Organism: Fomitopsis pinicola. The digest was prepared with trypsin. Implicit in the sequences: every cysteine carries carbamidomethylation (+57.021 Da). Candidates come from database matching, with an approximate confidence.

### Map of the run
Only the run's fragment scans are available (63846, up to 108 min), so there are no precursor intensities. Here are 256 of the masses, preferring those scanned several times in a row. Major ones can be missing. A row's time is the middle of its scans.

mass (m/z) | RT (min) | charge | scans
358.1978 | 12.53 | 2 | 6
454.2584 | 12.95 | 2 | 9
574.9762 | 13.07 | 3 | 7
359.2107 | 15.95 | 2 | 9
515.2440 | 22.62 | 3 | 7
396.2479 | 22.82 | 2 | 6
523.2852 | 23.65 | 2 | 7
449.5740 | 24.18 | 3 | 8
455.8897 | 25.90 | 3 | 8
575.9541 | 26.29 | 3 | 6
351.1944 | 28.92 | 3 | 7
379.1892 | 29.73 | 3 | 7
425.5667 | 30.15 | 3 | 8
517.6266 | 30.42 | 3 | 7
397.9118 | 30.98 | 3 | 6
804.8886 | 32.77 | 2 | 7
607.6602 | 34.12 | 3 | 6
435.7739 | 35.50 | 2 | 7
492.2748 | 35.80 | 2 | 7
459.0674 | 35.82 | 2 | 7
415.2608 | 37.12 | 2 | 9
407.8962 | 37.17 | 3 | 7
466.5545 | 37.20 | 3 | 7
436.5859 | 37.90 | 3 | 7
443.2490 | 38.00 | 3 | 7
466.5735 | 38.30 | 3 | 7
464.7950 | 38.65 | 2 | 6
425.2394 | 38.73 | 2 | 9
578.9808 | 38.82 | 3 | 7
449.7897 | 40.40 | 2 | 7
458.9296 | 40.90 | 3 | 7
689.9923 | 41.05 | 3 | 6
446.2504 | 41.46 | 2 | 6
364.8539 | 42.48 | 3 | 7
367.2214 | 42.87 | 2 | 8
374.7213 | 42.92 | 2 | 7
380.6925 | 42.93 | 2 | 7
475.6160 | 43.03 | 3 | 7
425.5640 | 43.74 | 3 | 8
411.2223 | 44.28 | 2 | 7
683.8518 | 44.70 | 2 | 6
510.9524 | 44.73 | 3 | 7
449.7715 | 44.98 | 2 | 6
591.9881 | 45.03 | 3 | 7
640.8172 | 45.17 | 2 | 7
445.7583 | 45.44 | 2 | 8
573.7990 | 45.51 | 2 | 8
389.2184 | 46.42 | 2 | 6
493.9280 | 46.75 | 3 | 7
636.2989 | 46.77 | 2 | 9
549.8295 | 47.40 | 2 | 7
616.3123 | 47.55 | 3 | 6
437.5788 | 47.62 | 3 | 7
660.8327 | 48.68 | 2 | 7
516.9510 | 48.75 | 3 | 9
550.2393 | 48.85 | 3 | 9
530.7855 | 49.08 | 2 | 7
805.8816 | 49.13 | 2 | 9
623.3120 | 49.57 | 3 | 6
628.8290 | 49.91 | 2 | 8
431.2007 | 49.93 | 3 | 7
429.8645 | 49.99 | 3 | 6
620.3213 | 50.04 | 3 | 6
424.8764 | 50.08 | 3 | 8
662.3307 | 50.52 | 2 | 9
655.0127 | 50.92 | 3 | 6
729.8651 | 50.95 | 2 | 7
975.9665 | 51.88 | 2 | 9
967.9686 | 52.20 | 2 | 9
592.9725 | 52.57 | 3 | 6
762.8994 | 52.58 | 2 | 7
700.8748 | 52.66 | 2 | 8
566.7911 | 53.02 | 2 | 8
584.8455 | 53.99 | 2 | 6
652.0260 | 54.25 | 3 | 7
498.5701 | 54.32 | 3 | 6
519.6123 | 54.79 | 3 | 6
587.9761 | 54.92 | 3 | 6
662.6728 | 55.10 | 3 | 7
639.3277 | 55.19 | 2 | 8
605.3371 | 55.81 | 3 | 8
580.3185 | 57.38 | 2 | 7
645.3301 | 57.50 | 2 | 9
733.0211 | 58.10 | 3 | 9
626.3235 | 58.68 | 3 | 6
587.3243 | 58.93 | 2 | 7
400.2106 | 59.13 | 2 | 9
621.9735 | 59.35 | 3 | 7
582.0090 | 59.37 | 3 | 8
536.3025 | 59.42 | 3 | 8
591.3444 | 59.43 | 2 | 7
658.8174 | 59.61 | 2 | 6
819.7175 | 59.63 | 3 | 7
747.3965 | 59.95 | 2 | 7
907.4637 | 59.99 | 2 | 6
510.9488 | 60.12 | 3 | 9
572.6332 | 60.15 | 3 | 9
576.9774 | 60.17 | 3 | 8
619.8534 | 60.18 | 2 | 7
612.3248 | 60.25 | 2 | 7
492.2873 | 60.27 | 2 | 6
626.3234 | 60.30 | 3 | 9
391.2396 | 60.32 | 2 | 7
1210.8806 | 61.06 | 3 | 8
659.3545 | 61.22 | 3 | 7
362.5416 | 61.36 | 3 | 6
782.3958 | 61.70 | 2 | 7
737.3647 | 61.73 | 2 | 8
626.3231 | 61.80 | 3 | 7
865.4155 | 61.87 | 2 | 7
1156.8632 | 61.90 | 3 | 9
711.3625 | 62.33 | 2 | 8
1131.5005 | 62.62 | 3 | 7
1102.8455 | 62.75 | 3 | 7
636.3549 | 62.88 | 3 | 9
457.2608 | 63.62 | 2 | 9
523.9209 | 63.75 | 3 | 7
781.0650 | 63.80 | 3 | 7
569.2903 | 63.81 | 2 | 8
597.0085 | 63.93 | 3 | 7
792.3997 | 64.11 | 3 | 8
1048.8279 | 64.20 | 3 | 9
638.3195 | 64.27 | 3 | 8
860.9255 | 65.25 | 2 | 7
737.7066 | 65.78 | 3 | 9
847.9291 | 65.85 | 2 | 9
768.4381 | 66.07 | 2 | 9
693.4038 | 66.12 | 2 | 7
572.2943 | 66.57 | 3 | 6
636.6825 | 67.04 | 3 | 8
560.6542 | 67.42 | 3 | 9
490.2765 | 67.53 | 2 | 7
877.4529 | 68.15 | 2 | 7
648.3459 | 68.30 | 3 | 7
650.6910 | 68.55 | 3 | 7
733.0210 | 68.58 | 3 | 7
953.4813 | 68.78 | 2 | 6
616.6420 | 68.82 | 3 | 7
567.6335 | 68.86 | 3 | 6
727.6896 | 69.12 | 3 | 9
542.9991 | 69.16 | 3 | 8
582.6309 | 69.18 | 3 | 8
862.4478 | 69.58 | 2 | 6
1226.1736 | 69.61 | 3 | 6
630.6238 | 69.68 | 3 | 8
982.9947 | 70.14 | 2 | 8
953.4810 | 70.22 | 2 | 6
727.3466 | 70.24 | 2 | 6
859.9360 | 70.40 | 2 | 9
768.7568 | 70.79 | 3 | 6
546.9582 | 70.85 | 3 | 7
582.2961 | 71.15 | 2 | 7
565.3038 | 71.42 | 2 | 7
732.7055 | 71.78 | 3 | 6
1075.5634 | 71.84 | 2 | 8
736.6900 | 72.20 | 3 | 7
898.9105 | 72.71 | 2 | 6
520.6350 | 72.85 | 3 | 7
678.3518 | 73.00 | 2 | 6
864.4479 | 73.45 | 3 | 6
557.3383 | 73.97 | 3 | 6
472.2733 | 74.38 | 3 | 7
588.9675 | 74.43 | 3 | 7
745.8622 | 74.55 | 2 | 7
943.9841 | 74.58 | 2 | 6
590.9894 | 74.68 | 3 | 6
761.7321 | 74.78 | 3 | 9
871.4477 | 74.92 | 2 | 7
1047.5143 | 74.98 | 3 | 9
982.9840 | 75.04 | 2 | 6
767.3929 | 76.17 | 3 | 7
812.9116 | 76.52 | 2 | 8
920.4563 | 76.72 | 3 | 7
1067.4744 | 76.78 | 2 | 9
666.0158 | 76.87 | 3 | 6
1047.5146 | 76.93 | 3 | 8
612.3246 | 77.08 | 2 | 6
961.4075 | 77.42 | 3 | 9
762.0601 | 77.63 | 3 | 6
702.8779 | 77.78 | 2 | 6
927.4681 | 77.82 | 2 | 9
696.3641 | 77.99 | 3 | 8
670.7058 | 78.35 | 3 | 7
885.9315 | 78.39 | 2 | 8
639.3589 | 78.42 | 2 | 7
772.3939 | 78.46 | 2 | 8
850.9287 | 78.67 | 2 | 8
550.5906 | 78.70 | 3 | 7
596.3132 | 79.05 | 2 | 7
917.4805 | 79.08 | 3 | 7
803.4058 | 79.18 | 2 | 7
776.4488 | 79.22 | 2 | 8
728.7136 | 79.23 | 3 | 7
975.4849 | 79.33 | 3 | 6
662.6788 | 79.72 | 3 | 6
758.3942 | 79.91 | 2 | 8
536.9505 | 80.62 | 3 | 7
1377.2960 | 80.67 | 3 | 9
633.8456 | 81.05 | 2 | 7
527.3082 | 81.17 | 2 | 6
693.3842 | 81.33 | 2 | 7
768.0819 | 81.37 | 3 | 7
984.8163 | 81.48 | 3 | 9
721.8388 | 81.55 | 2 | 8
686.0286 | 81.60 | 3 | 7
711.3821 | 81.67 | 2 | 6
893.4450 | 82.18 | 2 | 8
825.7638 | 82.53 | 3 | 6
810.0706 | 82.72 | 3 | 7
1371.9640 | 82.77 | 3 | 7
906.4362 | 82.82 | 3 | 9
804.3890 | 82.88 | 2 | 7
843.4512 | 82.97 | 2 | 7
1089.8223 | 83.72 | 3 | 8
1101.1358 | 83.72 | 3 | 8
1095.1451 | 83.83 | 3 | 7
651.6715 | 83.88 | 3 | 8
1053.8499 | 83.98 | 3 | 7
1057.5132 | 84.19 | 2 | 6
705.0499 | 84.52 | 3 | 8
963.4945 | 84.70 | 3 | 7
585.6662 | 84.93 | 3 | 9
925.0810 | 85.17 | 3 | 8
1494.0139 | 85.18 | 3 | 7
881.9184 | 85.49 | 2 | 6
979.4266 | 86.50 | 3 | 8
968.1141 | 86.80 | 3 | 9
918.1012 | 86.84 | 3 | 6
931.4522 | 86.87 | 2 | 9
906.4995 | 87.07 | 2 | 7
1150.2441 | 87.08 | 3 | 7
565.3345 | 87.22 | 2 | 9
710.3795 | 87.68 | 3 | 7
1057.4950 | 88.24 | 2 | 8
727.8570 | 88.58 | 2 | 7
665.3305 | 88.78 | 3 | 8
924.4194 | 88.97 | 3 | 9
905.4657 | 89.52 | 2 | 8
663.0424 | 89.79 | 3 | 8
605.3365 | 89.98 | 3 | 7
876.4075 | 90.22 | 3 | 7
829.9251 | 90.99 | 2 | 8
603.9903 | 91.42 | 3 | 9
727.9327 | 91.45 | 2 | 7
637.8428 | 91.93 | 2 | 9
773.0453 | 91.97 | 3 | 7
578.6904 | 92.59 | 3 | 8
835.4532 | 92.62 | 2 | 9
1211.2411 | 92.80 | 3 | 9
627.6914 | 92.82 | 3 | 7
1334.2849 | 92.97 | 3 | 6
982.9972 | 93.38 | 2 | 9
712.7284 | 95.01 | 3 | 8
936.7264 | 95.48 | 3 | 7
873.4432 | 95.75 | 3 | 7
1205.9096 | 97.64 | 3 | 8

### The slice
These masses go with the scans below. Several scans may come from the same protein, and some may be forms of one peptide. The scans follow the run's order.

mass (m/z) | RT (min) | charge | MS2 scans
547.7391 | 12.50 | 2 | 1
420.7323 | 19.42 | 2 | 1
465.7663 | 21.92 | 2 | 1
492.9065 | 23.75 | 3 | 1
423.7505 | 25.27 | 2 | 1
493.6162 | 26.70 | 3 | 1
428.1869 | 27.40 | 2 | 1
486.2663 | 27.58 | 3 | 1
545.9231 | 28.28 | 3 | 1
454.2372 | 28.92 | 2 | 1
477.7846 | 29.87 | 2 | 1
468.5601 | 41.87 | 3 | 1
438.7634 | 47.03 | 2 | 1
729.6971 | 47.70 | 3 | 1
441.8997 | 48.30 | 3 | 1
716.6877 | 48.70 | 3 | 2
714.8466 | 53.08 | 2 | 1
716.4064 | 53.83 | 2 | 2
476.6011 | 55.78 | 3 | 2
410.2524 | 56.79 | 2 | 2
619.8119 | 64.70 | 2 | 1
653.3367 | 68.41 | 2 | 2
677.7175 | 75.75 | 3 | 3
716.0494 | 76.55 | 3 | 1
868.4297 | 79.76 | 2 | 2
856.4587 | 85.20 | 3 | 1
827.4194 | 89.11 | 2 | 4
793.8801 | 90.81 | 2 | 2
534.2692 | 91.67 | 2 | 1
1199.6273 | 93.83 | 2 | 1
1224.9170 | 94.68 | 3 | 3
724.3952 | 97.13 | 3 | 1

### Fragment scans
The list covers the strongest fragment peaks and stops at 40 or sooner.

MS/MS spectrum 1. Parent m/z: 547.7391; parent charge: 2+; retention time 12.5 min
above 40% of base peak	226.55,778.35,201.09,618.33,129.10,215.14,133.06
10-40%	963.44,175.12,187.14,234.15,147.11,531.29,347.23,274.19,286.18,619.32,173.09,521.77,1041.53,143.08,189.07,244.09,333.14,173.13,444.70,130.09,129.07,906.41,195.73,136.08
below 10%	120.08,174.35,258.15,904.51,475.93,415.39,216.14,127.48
Best hit: MGQCSGAEVR, very strong, 99%
From: 26S proteasome regulatory subunit 8 homolog (FOMPIDRAFT_160050, S8FEP9, Fomitopsis schrenkii)
Assigned peaks:
mz,ion
175.12,y(1)
274.19,y(2)
531.29,y(5)
618.33,y(6)
778.35,y(7)
906.41,y(8)
963.44,y(9)
189.07,b(2)
444.70,y(8)-18(2+)

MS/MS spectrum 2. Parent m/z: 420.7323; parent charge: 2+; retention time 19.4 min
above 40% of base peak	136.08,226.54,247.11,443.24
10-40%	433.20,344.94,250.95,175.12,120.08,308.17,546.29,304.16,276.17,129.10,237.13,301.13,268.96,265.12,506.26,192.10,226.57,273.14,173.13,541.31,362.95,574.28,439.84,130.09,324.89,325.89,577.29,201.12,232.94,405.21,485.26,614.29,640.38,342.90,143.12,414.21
Best hit: no confident match

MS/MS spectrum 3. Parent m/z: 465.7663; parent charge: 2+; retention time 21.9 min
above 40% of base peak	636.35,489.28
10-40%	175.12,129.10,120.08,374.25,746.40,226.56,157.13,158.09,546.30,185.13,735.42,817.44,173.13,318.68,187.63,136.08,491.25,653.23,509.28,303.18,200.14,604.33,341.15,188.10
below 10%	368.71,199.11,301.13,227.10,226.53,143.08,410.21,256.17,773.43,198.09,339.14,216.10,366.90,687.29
Best hit: IAAALGDTAK, very strong, 99%
From: Class II aldolase/adducin N-terminal domain-containing protein (FOMPIDRAFT_128521, S8FCY2, Fomitopsis schrenkii)
Assigned peaks:
mz,ion
491.25,y(5)
604.33,y(6)
746.40,y(8)
817.44,y(9)
185.13,b(2)
256.17,b(3)
129.10,y(1)-18
200.14,y(2)-18
157.13,a(2)
Probably mixed in: KSGHVINLGSVAGR (3+), giving y(1) 175.12, y(3) 303.18, b(4) 410.21, y(5) 489.28, b(5) 509.28, y(6) 546.30, y(8) 773.43

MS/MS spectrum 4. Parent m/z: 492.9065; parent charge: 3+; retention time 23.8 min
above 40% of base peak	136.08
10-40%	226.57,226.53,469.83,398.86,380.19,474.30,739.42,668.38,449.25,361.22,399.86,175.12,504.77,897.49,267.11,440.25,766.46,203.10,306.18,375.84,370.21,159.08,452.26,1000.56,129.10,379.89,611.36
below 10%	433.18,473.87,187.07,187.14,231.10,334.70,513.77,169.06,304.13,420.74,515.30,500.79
Best hit: EGYTEGTAGHISVR, very strong, 99%
From: Class II aldolase/adducin N-terminal domain-containing protein (FOMPIDRAFT_128521, S8FCY2, Fomitopsis schrenkii)
Assigned peaks:
mz,ion
175.12,y(1)
361.22,y(3)
474.30,y(4)
611.36,y(5)
306.18,y(5)(2+)
668.38,y(6)
334.70,y(6)(2+)
739.42,y(7)
370.21,y(7)(2+)
420.74,y(8)(2+)
897.49,y(9)
449.25,y(9)(2+)
513.77,y(10)(2+)
187.07,b(2)
440.25,y(9)-18(2+)
504.77,y(10)-18(2+)
169.06,b(2)-18
433.18,b(4)-18
159.08,a(2)
203.10,TE-28 internal
231.10,TE internal
136.08,Imm-Y

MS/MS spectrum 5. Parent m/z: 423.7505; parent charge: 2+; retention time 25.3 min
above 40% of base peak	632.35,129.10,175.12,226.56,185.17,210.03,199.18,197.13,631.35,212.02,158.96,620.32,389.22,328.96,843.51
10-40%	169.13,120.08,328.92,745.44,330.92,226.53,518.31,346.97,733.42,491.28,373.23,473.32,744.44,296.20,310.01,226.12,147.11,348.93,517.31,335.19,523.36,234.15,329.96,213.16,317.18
Best hit: LLEGVTSK, very strong, 99%
From: 3-isopropylmalate dehydratase (FOMPIDRAFT_1036341, S8E9Z5, Fomitopsis schrenkii)
Assigned peaks:
mz,ion
147.11,y(1)
234.15,y(2)
335.19,y(3)
491.28,y(5)
620.32,y(6)
733.42,y(7)
129.10,y(1)-18
317.18,y(3)-18
199.18,a(2)

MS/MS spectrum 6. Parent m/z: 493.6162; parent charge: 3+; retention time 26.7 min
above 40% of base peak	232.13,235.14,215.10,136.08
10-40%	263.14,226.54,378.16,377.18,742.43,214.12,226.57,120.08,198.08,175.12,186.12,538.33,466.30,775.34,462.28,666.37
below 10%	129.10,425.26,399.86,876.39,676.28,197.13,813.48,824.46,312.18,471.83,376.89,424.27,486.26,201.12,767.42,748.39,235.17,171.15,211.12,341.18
Best hit: ARPVNQAGFLIHR, strong, 90%
From: Class II aldolase/adducin N-terminal domain-containing protein (FOMPIDRAFT_128521, S8FCY2, Fomitopsis schrenkii)
Assigned peaks:
mz,ion
175.12,y(1)
312.18,y(2)
425.26,y(3)
742.43,y(6)
813.48,y(7)
424.27,b(4)
666.37,b(6)
211.12,b(2)-17
120.08,Imm-F

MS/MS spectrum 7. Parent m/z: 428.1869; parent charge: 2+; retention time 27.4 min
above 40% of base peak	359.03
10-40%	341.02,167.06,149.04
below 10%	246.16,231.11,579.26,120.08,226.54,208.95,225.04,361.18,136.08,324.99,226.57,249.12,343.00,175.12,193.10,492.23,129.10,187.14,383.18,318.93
Best hit: EFSMDAR, strong, 90%
From: 3-isopropylmalate dehydratase (FOMPIDRAFT_1036341, S8E9Z5, Fomitopsis schrenkii)
Assigned peaks:
mz,ion
175.12,y(1)
246.16,y(2)
361.18,y(3)
579.26,y(5)
249.12,a(2)
120.08,Imm-F

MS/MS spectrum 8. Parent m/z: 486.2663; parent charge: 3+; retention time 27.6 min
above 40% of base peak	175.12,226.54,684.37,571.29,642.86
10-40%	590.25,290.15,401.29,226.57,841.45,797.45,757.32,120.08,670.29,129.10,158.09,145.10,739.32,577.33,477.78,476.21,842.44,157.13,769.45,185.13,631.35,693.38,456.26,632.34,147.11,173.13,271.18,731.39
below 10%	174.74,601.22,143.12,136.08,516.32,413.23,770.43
Best hit: ATMVRPGFAITHR, strong, 85%; else none of these, very weak, 15%
From: Arrestin C-terminal-like domain-containing protein (FOMPIDRAFT_1021831, S8G2X7, Fomitopsis schrenkii)
Assigned peaks:
mz,ion
175.12,y(1)
413.23,y(3)
577.33,y(10)(2+)
642.86,y(11)(2+)
693.38,y(12)(2+)
158.09,y(1)-17
684.37,y(12)-18(2+)
842.44,b(8)-18
145.10,a(2)
120.08,Imm-F
Probably mixed in: WRDPDSLNADDR (3+), giving y(2) 290.15, y(4) 476.21, y(5) 590.25, b(5) 670.29, b(6) 757.32

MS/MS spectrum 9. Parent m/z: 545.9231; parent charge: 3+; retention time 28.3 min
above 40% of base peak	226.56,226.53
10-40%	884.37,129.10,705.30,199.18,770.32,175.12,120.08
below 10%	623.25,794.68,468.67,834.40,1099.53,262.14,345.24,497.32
Best hit: ILVSDSHNFGCGSSR, strong, 90%
From: 3-isopropylmalate dehydratase (FOMPIDRAFT_1036341, S8E9Z5, Fomitopsis schrenkii)
Assigned peaks:
mz,ion
175.12,y(1)
623.25,y(6)
770.32,y(7)
884.37,y(8)
705.30,y(13)(2+)
199.18,a(2)
120.08,Imm-F

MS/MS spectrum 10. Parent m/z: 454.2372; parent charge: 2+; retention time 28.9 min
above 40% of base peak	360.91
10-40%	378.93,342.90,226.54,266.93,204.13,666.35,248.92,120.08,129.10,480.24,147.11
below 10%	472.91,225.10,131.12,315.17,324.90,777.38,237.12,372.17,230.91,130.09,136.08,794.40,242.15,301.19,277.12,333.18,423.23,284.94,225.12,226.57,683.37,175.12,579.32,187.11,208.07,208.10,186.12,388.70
Best hit: SHFIFEK, strong, 85%; else none of these, very weak, 15%
From: thioredoxin-dependent peroxiredoxin (FOMPIDRAFT_1027555, S8EP52, Fomitopsis schrenkii)
Assigned peaks:
mz,ion
147.11,y(1)
423.23,y(3)
683.37,y(5)
225.10,b(2)
372.17,b(3)
129.10,y(1)-18
130.09,y(1)-17
666.35,y(5)-17
120.08,Imm-F
Probably mixed in: IQSVFEGK (2+), giving y(2) 204.13, b(2) 242.15, y(3) 333.18, y(4) 480.24, y(5) 579.32, y(7) 794.40

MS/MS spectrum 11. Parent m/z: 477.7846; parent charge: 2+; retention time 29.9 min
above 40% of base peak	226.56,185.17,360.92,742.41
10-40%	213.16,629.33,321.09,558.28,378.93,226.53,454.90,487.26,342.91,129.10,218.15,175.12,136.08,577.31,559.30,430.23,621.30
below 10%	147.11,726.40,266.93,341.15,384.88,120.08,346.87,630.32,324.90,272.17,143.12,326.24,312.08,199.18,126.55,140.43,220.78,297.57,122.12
Best hit: IVLAAGPDAK, very strong, 99%
From: 3-isopropylmalate dehydratase (FOMPIDRAFT_1036341, S8E9Z5, Fomitopsis schrenkii)
Assigned peaks:
mz,ion
147.11,y(1)
218.15,y(2)
430.23,y(4)
487.26,y(5)
558.28,y(6)
629.33,y(7)
742.41,y(8)
213.16,b(2)
326.24,b(3)
129.10,y(1)-18
185.17,a(2)
341.15,AGPD internal

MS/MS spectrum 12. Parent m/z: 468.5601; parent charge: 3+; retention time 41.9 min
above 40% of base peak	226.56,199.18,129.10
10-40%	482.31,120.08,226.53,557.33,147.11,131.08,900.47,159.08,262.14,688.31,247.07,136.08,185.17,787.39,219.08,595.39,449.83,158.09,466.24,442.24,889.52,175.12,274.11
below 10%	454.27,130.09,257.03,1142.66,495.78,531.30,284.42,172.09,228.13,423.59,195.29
Best hit: ASDMVLVDMHTGK, very strong, 99%
From: Class II aldolase/adducin N-terminal domain-containing protein (FOMPIDRAFT_128521, S8FCY2, Fomitopsis schrenkii)
Assigned peaks:
mz,ion
147.11,y(1)
442.24,y(4)
688.31,y(6)
787.39,y(7)
900.47,y(8)
159.08,b(2)
274.11,b(3)
129.10,y(1)-18
130.09,y(1)-17
131.08,a(2)

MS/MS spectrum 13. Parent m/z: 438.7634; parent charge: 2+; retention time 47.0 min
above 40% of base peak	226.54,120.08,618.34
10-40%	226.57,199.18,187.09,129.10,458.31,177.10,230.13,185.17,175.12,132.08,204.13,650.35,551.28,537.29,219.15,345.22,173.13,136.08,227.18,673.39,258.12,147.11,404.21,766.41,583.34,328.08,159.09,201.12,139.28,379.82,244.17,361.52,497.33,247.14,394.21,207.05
Best hit: ILVFAEGK, very strong, 99%
From: Ribosomal protein (DAEQUDRAFT_762729, A0A165T4X0, Daedalea quercina)
Assigned peaks:
mz,ion
147.11,y(1)
204.13,y(2)
404.21,y(4)
551.28,y(5)
650.35,y(6)
673.39,b(6)
129.10,y(1)-18
199.18,a(2)
120.08,Imm-F

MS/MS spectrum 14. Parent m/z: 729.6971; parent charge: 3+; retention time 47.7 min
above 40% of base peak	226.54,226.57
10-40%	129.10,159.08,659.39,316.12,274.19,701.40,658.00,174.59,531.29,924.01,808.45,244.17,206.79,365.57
Best hit: DAEEQKEIEVDLEKQEVR, weak, 60%; else none of these, weak, 40%
From: 3-isopropylmalate dehydratase (FOMPIDRAFT_1036341, S8E9Z5, Fomitopsis schrenkii), if the peptide is right
Assigned peaks:
mz,ion
274.19,y(2)
531.29,y(4)
659.39,y(5)
316.12,b(3)
159.08,a(2)

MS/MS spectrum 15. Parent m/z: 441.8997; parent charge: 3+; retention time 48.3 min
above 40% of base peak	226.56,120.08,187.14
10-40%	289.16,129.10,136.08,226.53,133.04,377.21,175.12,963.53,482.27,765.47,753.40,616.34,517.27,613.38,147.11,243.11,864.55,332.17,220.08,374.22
Best hit: CSLPLHVLDNR, very strong, 99%
From: Arrestin C-terminal-like domain-containing protein (FOMPIDRAFT_1021831, S8G2X7, Fomitopsis schrenkii)
Assigned peaks:
mz,ion
175.12,y(1)
289.16,y(2)
517.27,y(4)
616.34,y(5)
753.40,y(6)
377.21,y(6)(2+)
963.53,y(8)
482.27,y(8)(2+)
133.04,a(1)
220.08,a(2)

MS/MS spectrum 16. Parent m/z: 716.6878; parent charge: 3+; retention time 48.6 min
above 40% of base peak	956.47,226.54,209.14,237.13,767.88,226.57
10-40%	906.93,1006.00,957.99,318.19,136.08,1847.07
Best hit: HVVYDNYGGLVLGDEEGRR, weak, 60%; else none of these, weak, 40%
From: Class II aldolase/adducin N-terminal domain-containing protein (FOMPIDRAFT_128521, S8FCY2, Fomitopsis schrenkii), if the peptide is right
Assigned peaks:
mz,ion
767.88,y(14)(2+)
906.93,y(16)(2+)
956.47,y(17)(2+)
1006.00,y(18)(2+)
237.13,b(2)
318.19,b(3)-18
209.14,a(2)
136.08,Imm-Y

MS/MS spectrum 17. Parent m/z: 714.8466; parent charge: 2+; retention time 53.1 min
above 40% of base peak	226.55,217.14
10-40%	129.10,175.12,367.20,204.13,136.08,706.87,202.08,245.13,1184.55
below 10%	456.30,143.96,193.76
Best hit: MLTQDSCILYGK, strong, 90%
From: Class II aldolase/adducin N-terminal domain-containing protein (FOMPIDRAFT_128521, S8FCY2, Fomitopsis schrenkii)
Assigned peaks:
mz,ion
204.13,y(2)
367.20,y(3)
1184.55,y(10)
245.13,b(2)
129.10,y(1)-18
217.14,a(2)
136.08,Imm-Y

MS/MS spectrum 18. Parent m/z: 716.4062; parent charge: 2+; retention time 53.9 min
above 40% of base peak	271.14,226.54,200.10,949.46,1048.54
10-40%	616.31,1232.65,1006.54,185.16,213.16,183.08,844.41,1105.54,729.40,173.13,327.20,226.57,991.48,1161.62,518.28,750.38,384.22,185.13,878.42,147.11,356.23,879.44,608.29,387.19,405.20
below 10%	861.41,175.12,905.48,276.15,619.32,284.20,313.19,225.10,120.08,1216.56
Best hit: VLNVTTTINETVK, strong, 90%
From: Arrestin C-terminal-like domain-containing protein (FOMPIDRAFT_1021831, S8G2X7, Fomitopsis schrenkii)
Assigned peaks:
mz,ion
147.11,y(1)
905.48,y(8)
1006.54,y(9)
213.16,b(2)
327.20,b(3)
185.16,a(2)
Probably mixed in: AQALVAQMTLEEK (2+), giving b(2) 200.10, b(3) 271.14, y(2) 276.15, b(4) 384.22, y(3) 405.20, y(4) 518.28, y(7) 878.42, y(8) 949.46, y(9) 1048.54, y(10) 1161.62, y(11) 1232.65

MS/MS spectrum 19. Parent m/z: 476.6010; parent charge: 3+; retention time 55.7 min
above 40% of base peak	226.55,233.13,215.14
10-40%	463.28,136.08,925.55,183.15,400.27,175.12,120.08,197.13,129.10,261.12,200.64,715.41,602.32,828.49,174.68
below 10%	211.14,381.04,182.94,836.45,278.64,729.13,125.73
Best hit: ELPYPLLSDPKR, very strong, 99%
From: thioredoxin-dependent peroxiredoxin (FOMPIDRAFT_1027555, S8EP52, Fomitopsis schrenkii)
Assigned peaks:
mz,ion
175.12,y(1)
400.27,y(3)
200.64,y(3)(2+)
602.32,y(5)
715.41,y(6)
828.49,y(7)
925.55,y(8)
463.28,y(8)(2+)
215.14,a(2)
183.15,LP-28 internal
211.14,LP internal
233.13,PY-28 internal
261.12,PY internal
136.08,Imm-Y

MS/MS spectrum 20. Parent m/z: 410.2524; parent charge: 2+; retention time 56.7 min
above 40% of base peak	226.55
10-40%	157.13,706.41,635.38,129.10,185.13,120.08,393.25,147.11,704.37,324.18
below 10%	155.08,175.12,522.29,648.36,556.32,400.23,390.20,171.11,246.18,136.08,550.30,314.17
Best hit: LALEFVK, strong, 95%
From: thioredoxin-dependent peroxiredoxin (FOMPIDRAFT_1027555, S8EP52, Fomitopsis schrenkii)
Assigned peaks:
mz,ion
147.11,y(1)
246.18,y(2)
393.25,y(3)
522.29,y(4)
635.38,y(5)
706.41,y(6)
185.13,b(2)
129.10,y(1)-18
556.32,b(5)-18
157.13,a(2)
314.17,ALE internal
390.20,LEF internal
120.08,Imm-F

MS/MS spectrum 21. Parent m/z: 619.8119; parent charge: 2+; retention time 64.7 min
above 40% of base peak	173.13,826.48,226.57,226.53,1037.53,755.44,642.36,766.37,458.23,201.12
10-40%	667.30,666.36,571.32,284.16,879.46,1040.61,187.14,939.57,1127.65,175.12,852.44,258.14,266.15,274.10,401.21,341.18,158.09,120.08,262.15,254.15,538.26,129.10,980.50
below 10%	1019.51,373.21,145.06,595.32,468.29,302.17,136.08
Best hit: SGELWAYGISR, strong, 90%
From: Prolyl endopeptidase (FOMPIDRAFT_1035541, S8EF69, Fomitopsis schrenkii)
Assigned peaks:
mz,ion
175.12,y(1)
262.15,y(2)
595.32,y(5)
666.36,y(6)
852.44,y(7)
145.06,b(2)
274.10,b(3)
158.09,y(1)-17
136.08,Imm-Y
Probably mixed in: SLGTLVEFESR (2+), giving b(2) 201.12, b(3) 258.14, y(4) 538.26, y(5) 667.30, y(6) 766.37, y(7) 879.46, y(8) 980.50, y(9) 1037.53

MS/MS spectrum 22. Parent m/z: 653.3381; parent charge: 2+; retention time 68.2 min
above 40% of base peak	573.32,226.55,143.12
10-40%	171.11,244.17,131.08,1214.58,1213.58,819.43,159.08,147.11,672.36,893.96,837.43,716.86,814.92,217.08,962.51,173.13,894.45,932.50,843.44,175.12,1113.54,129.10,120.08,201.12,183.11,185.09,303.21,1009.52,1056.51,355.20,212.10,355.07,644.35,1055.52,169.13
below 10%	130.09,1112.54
Best hit: not identified

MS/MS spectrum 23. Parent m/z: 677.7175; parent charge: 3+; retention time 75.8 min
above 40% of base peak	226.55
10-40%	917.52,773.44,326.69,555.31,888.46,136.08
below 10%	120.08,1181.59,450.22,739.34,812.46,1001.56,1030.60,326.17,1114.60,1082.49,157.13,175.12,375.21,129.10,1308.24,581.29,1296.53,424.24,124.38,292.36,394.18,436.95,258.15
Best hit: KPSELPPPAILDPLISESK, strong, 90%
From: Ferredoxin reductase-like C-terminal NADP-linked domain-containing protein (FOMPIDRAFT_98422, S8EHN2, Fomitopsis schrenkii)
Assigned peaks:
mz,ion
450.22,y(4)
773.44,y(7)
888.46,y(8)
1001.56,y(9)
555.31,b(5)
326.69,b(6)(2+)
375.21,b(7)(2+)
917.52,b(9)
1030.60,b(10)
129.10,y(1)-18
326.17,LDP internal

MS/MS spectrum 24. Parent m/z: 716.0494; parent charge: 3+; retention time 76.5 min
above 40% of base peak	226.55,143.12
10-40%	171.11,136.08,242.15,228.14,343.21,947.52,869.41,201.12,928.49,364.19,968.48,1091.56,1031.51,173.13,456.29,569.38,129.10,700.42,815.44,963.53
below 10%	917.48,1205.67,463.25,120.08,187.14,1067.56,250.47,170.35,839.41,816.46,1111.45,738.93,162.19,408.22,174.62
Best hit: GIAAPLHIENVDTDMIIPAR, strong, 90%
From: 3-isopropylmalate dehydratase (FOMPIDRAFT_1036341, S8E9Z5, Fomitopsis schrenkii)
Assigned peaks:
mz,ion
343.21,y(3)
456.29,y(4)
569.38,y(5)
700.42,y(6)
815.44,y(7)
1031.51,y(9)
917.48,y(16)(2+)
171.11,b(2)
242.15,b(3)
143.12,a(2)

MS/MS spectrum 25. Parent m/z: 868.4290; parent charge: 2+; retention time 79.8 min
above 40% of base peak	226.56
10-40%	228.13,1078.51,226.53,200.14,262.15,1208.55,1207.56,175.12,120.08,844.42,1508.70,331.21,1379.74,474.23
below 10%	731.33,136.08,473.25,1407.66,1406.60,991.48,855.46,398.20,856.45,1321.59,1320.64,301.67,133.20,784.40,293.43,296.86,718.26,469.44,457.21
Best hit: NLTSIESFIEQPDSR, very strong, 99%
From: 3-isopropylmalate dehydratase (FOMPIDRAFT_1036341, S8E9Z5, Fomitopsis schrenkii)
Assigned peaks:
mz,ion
175.12,y(1)
262.15,y(2)
474.23,y(4)
731.33,y(6)
844.42,y(7)
991.48,y(8)
1078.51,y(9)
1207.56,y(10)
1320.64,y(11)
1407.66,y(12)
1508.70,y(13)
228.13,b(2)
457.21,y(4)-17
398.20,b(4)-18
200.14,a(2)
120.08,Imm-F
1208.55,y(10) iso1

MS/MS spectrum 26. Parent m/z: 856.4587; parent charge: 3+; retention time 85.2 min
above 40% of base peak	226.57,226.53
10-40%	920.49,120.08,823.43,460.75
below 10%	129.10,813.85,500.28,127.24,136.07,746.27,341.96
Best hit: LKVTSDLDFLTDSVLPPPEPQQK, weak, 60%; else none of these, weak, 40%
From: 3-isopropylmalate dehydratase (FOMPIDRAFT_1036341, S8E9Z5, Fomitopsis schrenkii), if the peptide is right
Assigned peaks:
mz,ion
500.28,y(4)
823.43,y(7)
920.49,y(8)
460.75,y(8)(2+)
129.10,y(1)-18
120.08,Imm-F

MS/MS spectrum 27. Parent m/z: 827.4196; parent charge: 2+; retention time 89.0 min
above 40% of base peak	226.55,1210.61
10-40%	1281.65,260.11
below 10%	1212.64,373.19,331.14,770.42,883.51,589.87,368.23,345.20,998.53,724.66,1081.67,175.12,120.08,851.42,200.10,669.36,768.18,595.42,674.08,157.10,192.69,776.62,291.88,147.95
Best hit: AGMIAPDDITFAYLR, very strong, 99%
From: 3-isopropylmalate dehydratase (FOMPIDRAFT_1036341, S8E9Z5, Fomitopsis schrenkii)
Assigned peaks:
mz,ion
175.12,y(1)
669.36,y(5)
770.42,y(6)
883.51,y(7)
998.53,y(8)
1210.61,y(10)
1281.65,y(11)
260.11,b(3)
373.19,b(4)
345.20,a(4)
120.08,Imm-F

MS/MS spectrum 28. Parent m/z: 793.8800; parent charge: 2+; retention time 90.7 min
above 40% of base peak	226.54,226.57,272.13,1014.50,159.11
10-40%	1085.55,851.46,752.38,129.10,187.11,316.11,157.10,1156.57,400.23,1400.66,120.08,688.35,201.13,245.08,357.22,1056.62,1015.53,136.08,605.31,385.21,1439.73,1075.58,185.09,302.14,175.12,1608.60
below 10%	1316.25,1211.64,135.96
Best hit: SVDEAAYVFGLMER, very strong, 99%
From: Class II aldolase/adducin N-terminal domain-containing protein (FOMPIDRAFT_128521, S8FCY2, Fomitopsis schrenkii)
Assigned peaks:
mz,ion
175.12,y(1)
605.31,y(5)
752.38,y(6)
851.46,y(7)
1014.50,y(8)
1085.55,y(9)
1156.57,y(10)
1400.66,y(12)
187.11,b(2)
302.14,b(3)
159.11,a(2)
272.13,EAA internal
316.11,DEA internal
120.08,Imm-F
136.08,Imm-Y

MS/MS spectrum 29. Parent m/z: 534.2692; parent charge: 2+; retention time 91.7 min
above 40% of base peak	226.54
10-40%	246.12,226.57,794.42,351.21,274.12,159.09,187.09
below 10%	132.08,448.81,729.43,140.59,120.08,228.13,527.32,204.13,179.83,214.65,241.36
Best hit: SWWGSLFGK, strong, 90%
From: Ferredoxin reductase-like C-terminal NADP-linked domain-containing protein (FOMPIDRAFT_98422, S8EHN2, Fomitopsis schrenkii)
Assigned peaks:
mz,ion
204.13,y(2)
351.21,y(3)
794.42,y(7)
274.12,b(2)
246.12,a(2)
120.08,Imm-F
159.09,Imm-W

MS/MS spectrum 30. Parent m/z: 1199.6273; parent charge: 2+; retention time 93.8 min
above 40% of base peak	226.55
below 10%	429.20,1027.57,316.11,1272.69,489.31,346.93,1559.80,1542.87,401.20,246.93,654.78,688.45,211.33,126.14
Best hit: AEDILPTVTWGTSPQDVVAITGK, strong, 90%
From: 3-isopropylmalate dehydratase (FOMPIDRAFT_1036341, S8E9Z5, Fomitopsis schrenkii)
Assigned peaks:
mz,ion
489.31,y(5)
1027.57,y(10)
1272.69,y(13)
1559.80,y(15)
316.11,b(3)
429.20,b(4)
401.20,a(4)

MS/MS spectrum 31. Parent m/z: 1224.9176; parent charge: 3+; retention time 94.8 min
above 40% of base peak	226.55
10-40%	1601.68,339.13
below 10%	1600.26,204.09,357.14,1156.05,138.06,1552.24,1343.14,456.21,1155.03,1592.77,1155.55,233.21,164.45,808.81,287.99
Best hit: none found

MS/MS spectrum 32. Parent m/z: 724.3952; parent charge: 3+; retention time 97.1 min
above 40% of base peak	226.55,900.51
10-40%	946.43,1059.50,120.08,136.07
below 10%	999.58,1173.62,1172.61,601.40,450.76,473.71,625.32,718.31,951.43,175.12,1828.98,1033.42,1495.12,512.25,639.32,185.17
Best hit: DRDAPYLDILVPSDTLVLR, strong, 90%
From: Arrestin C-terminal-like domain-containing protein (FOMPIDRAFT_1021831, S8G2X7, Fomitopsis schrenkii)
Assigned peaks:
mz,ion
175.12,y(1)
601.40,y(5)
900.51,y(8)
450.76,y(8)(2+)
999.58,y(9)
718.31,b(6)
946.43,b(8)
473.71,b(8)(2+)
1059.50,b(9)
1172.61,b(10)
136.07,Imm-Y
1173.62,b(10) iso1

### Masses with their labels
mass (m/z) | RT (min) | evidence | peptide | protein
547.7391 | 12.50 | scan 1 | MGQCSGAEVR | 26S proteasome regulatory subunit 8 homolog (S8FEP9)
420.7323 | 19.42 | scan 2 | unlabelled | -
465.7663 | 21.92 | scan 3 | IAAALGDTAK | Class II aldolase/adducin N-terminal domain-containing protein (S8FCY2)
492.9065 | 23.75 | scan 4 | EGYTEGTAGHISVR | Class II aldolase/adducin N-terminal domain-containing protein (S8FCY2)
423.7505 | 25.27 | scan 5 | LLEGVTSK | 3-isopropylmalate dehydratase (S8E9Z5)
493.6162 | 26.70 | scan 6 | ARPVNQAGFLIHR | Class II aldolase/adducin N-terminal domain-containing protein (S8FCY2)
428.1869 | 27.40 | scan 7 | EFSMDAR | 3-isopropylmalate dehydratase (S8E9Z5)
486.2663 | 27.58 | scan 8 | ATMVRPGFAITHR | Arrestin C-terminal-like domain-containing protein (S8G2X7)
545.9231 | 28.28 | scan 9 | ILVSDSHNFGCGSSR | 3-isopropylmalate dehydratase (S8E9Z5)
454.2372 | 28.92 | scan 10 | SHFIFEK | thioredoxin-dependent peroxiredoxin (S8EP52)
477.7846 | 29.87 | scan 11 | IVLAAGPDAK | 3-isopropylmalate dehydratase (S8E9Z5)
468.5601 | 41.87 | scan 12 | ASDMVLVDMHTGK | Class II aldolase/adducin N-terminal domain-containing protein (S8FCY2)
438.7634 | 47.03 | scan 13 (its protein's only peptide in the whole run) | ILVFAEGK | Ribosomal protein (A0A165T4X0) (rests on one peptide)
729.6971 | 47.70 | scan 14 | DAEEQKEIEVDLEKQEVR (uncertain) | 3-isopropylmalate dehydratase (S8E9Z5), if the peptide is right
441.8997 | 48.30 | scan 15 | CSLPLHVLDNR | Arrestin C-terminal-like domain-containing protein (S8G2X7)
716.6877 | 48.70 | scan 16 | HVVYDNYGGLVLGDEEGRR (uncertain) | Class II aldolase/adducin N-terminal domain-containing protein (S8FCY2), if the peptide is right
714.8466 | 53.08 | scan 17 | MLTQDSCILYGK | Class II aldolase/adducin N-terminal domain-containing protein (S8FCY2)
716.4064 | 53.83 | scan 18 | VLNVTTTINETVK | Arrestin C-terminal-like domain-containing protein (S8G2X7)
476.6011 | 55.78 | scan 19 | ELPYPLLSDPKR | thioredoxin-dependent peroxiredoxin (S8EP52)
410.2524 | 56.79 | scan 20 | LALEFVK | thioredoxin-dependent peroxiredoxin (S8EP52)
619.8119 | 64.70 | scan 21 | SGELWAYGISR | Prolyl endopeptidase (S8EF69)
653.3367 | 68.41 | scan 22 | unlabelled | -
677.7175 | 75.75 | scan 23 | KPSELPPPAILDPLISESK | Ferredoxin reductase-like C-terminal NADP-linked domain-containing protein (S8EHN2)
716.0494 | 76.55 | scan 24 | GIAAPLHIENVDTDMIIPAR | 3-isopropylmalate dehydratase (S8E9Z5)
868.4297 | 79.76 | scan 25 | NLTSIESFIEQPDSR | 3-isopropylmalate dehydratase (S8E9Z5)
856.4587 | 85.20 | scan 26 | LKVTSDLDFLTDSVLPPPEPQQK (uncertain) | 3-isopropylmalate dehydratase (S8E9Z5), if the peptide is right
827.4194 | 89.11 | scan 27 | AGMIAPDDITFAYLR | 3-isopropylmalate dehydratase (S8E9Z5)
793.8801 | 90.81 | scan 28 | SVDEAAYVFGLMER | Class II aldolase/adducin N-terminal domain-containing protein (S8FCY2)
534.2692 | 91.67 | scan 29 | SWWGSLFGK | Ferredoxin reductase-like C-terminal NADP-linked domain-containing protein (S8EHN2)
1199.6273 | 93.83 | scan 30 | AEDILPTVTWGTSPQDVVAITGK | 3-isopropylmalate dehydratase (S8E9Z5)
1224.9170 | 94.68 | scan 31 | unlabelled | -
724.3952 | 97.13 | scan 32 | DRDAPYLDILVPSDTLVLR | Arrestin C-terminal-like domain-containing protein (S8G2X7)

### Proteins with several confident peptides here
- Scans 3, 4, 6, 12, 17 and 28: 6 peptides of Class II aldolase/adducin N-terminal domain-containing protein (FOMPIDRAFT_128521, S8FCY2, Fomitopsis schrenkii). These scans cover residues 71-84, 106-118, 125-137, 169-180, 200-209 and 224-237 of its 301 residues. Scan 16 may belong here too.
- Scans 5, 7, 9, 11, 24, 25, 27 and 30: 8 peptides of 3-isopropylmalate dehydratase (FOMPIDRAFT_1036341, S8E9Z5, Fomitopsis schrenkii). These scans cover residues 78-92, 186-193, 222-228, 242-256, 293-315, 373-382, 544-563 and 605-619 of its 757 residues. Scans 14 and 26 may belong here too.
- Scans 8, 15, 18 and 32: 4 peptides of Arrestin C-terminal-like domain-containing protein (FOMPIDRAFT_1021831, S8G2X7, Fomitopsis schrenkii). These scans cover residues 7-25, 137-149, 216-228 and 433-443 of its 844 residues.
- Scans 10, 19 and 20: 3 peptides of thioredoxin-dependent peroxiredoxin (FOMPIDRAFT_1027555, S8EP52, Fomitopsis schrenkii). These scans cover residues 166-177, 194-200 and 219-225 of its 231 residues.
- Scans 23 and 29: 2 peptides of Ferredoxin reductase-like C-terminal NADP-linked domain-containing protein (FOMPIDRAFT_98422, S8EHN2, Fomitopsis schrenkii). These scans cover residues 254-272 and 321-329 of its 382 residues.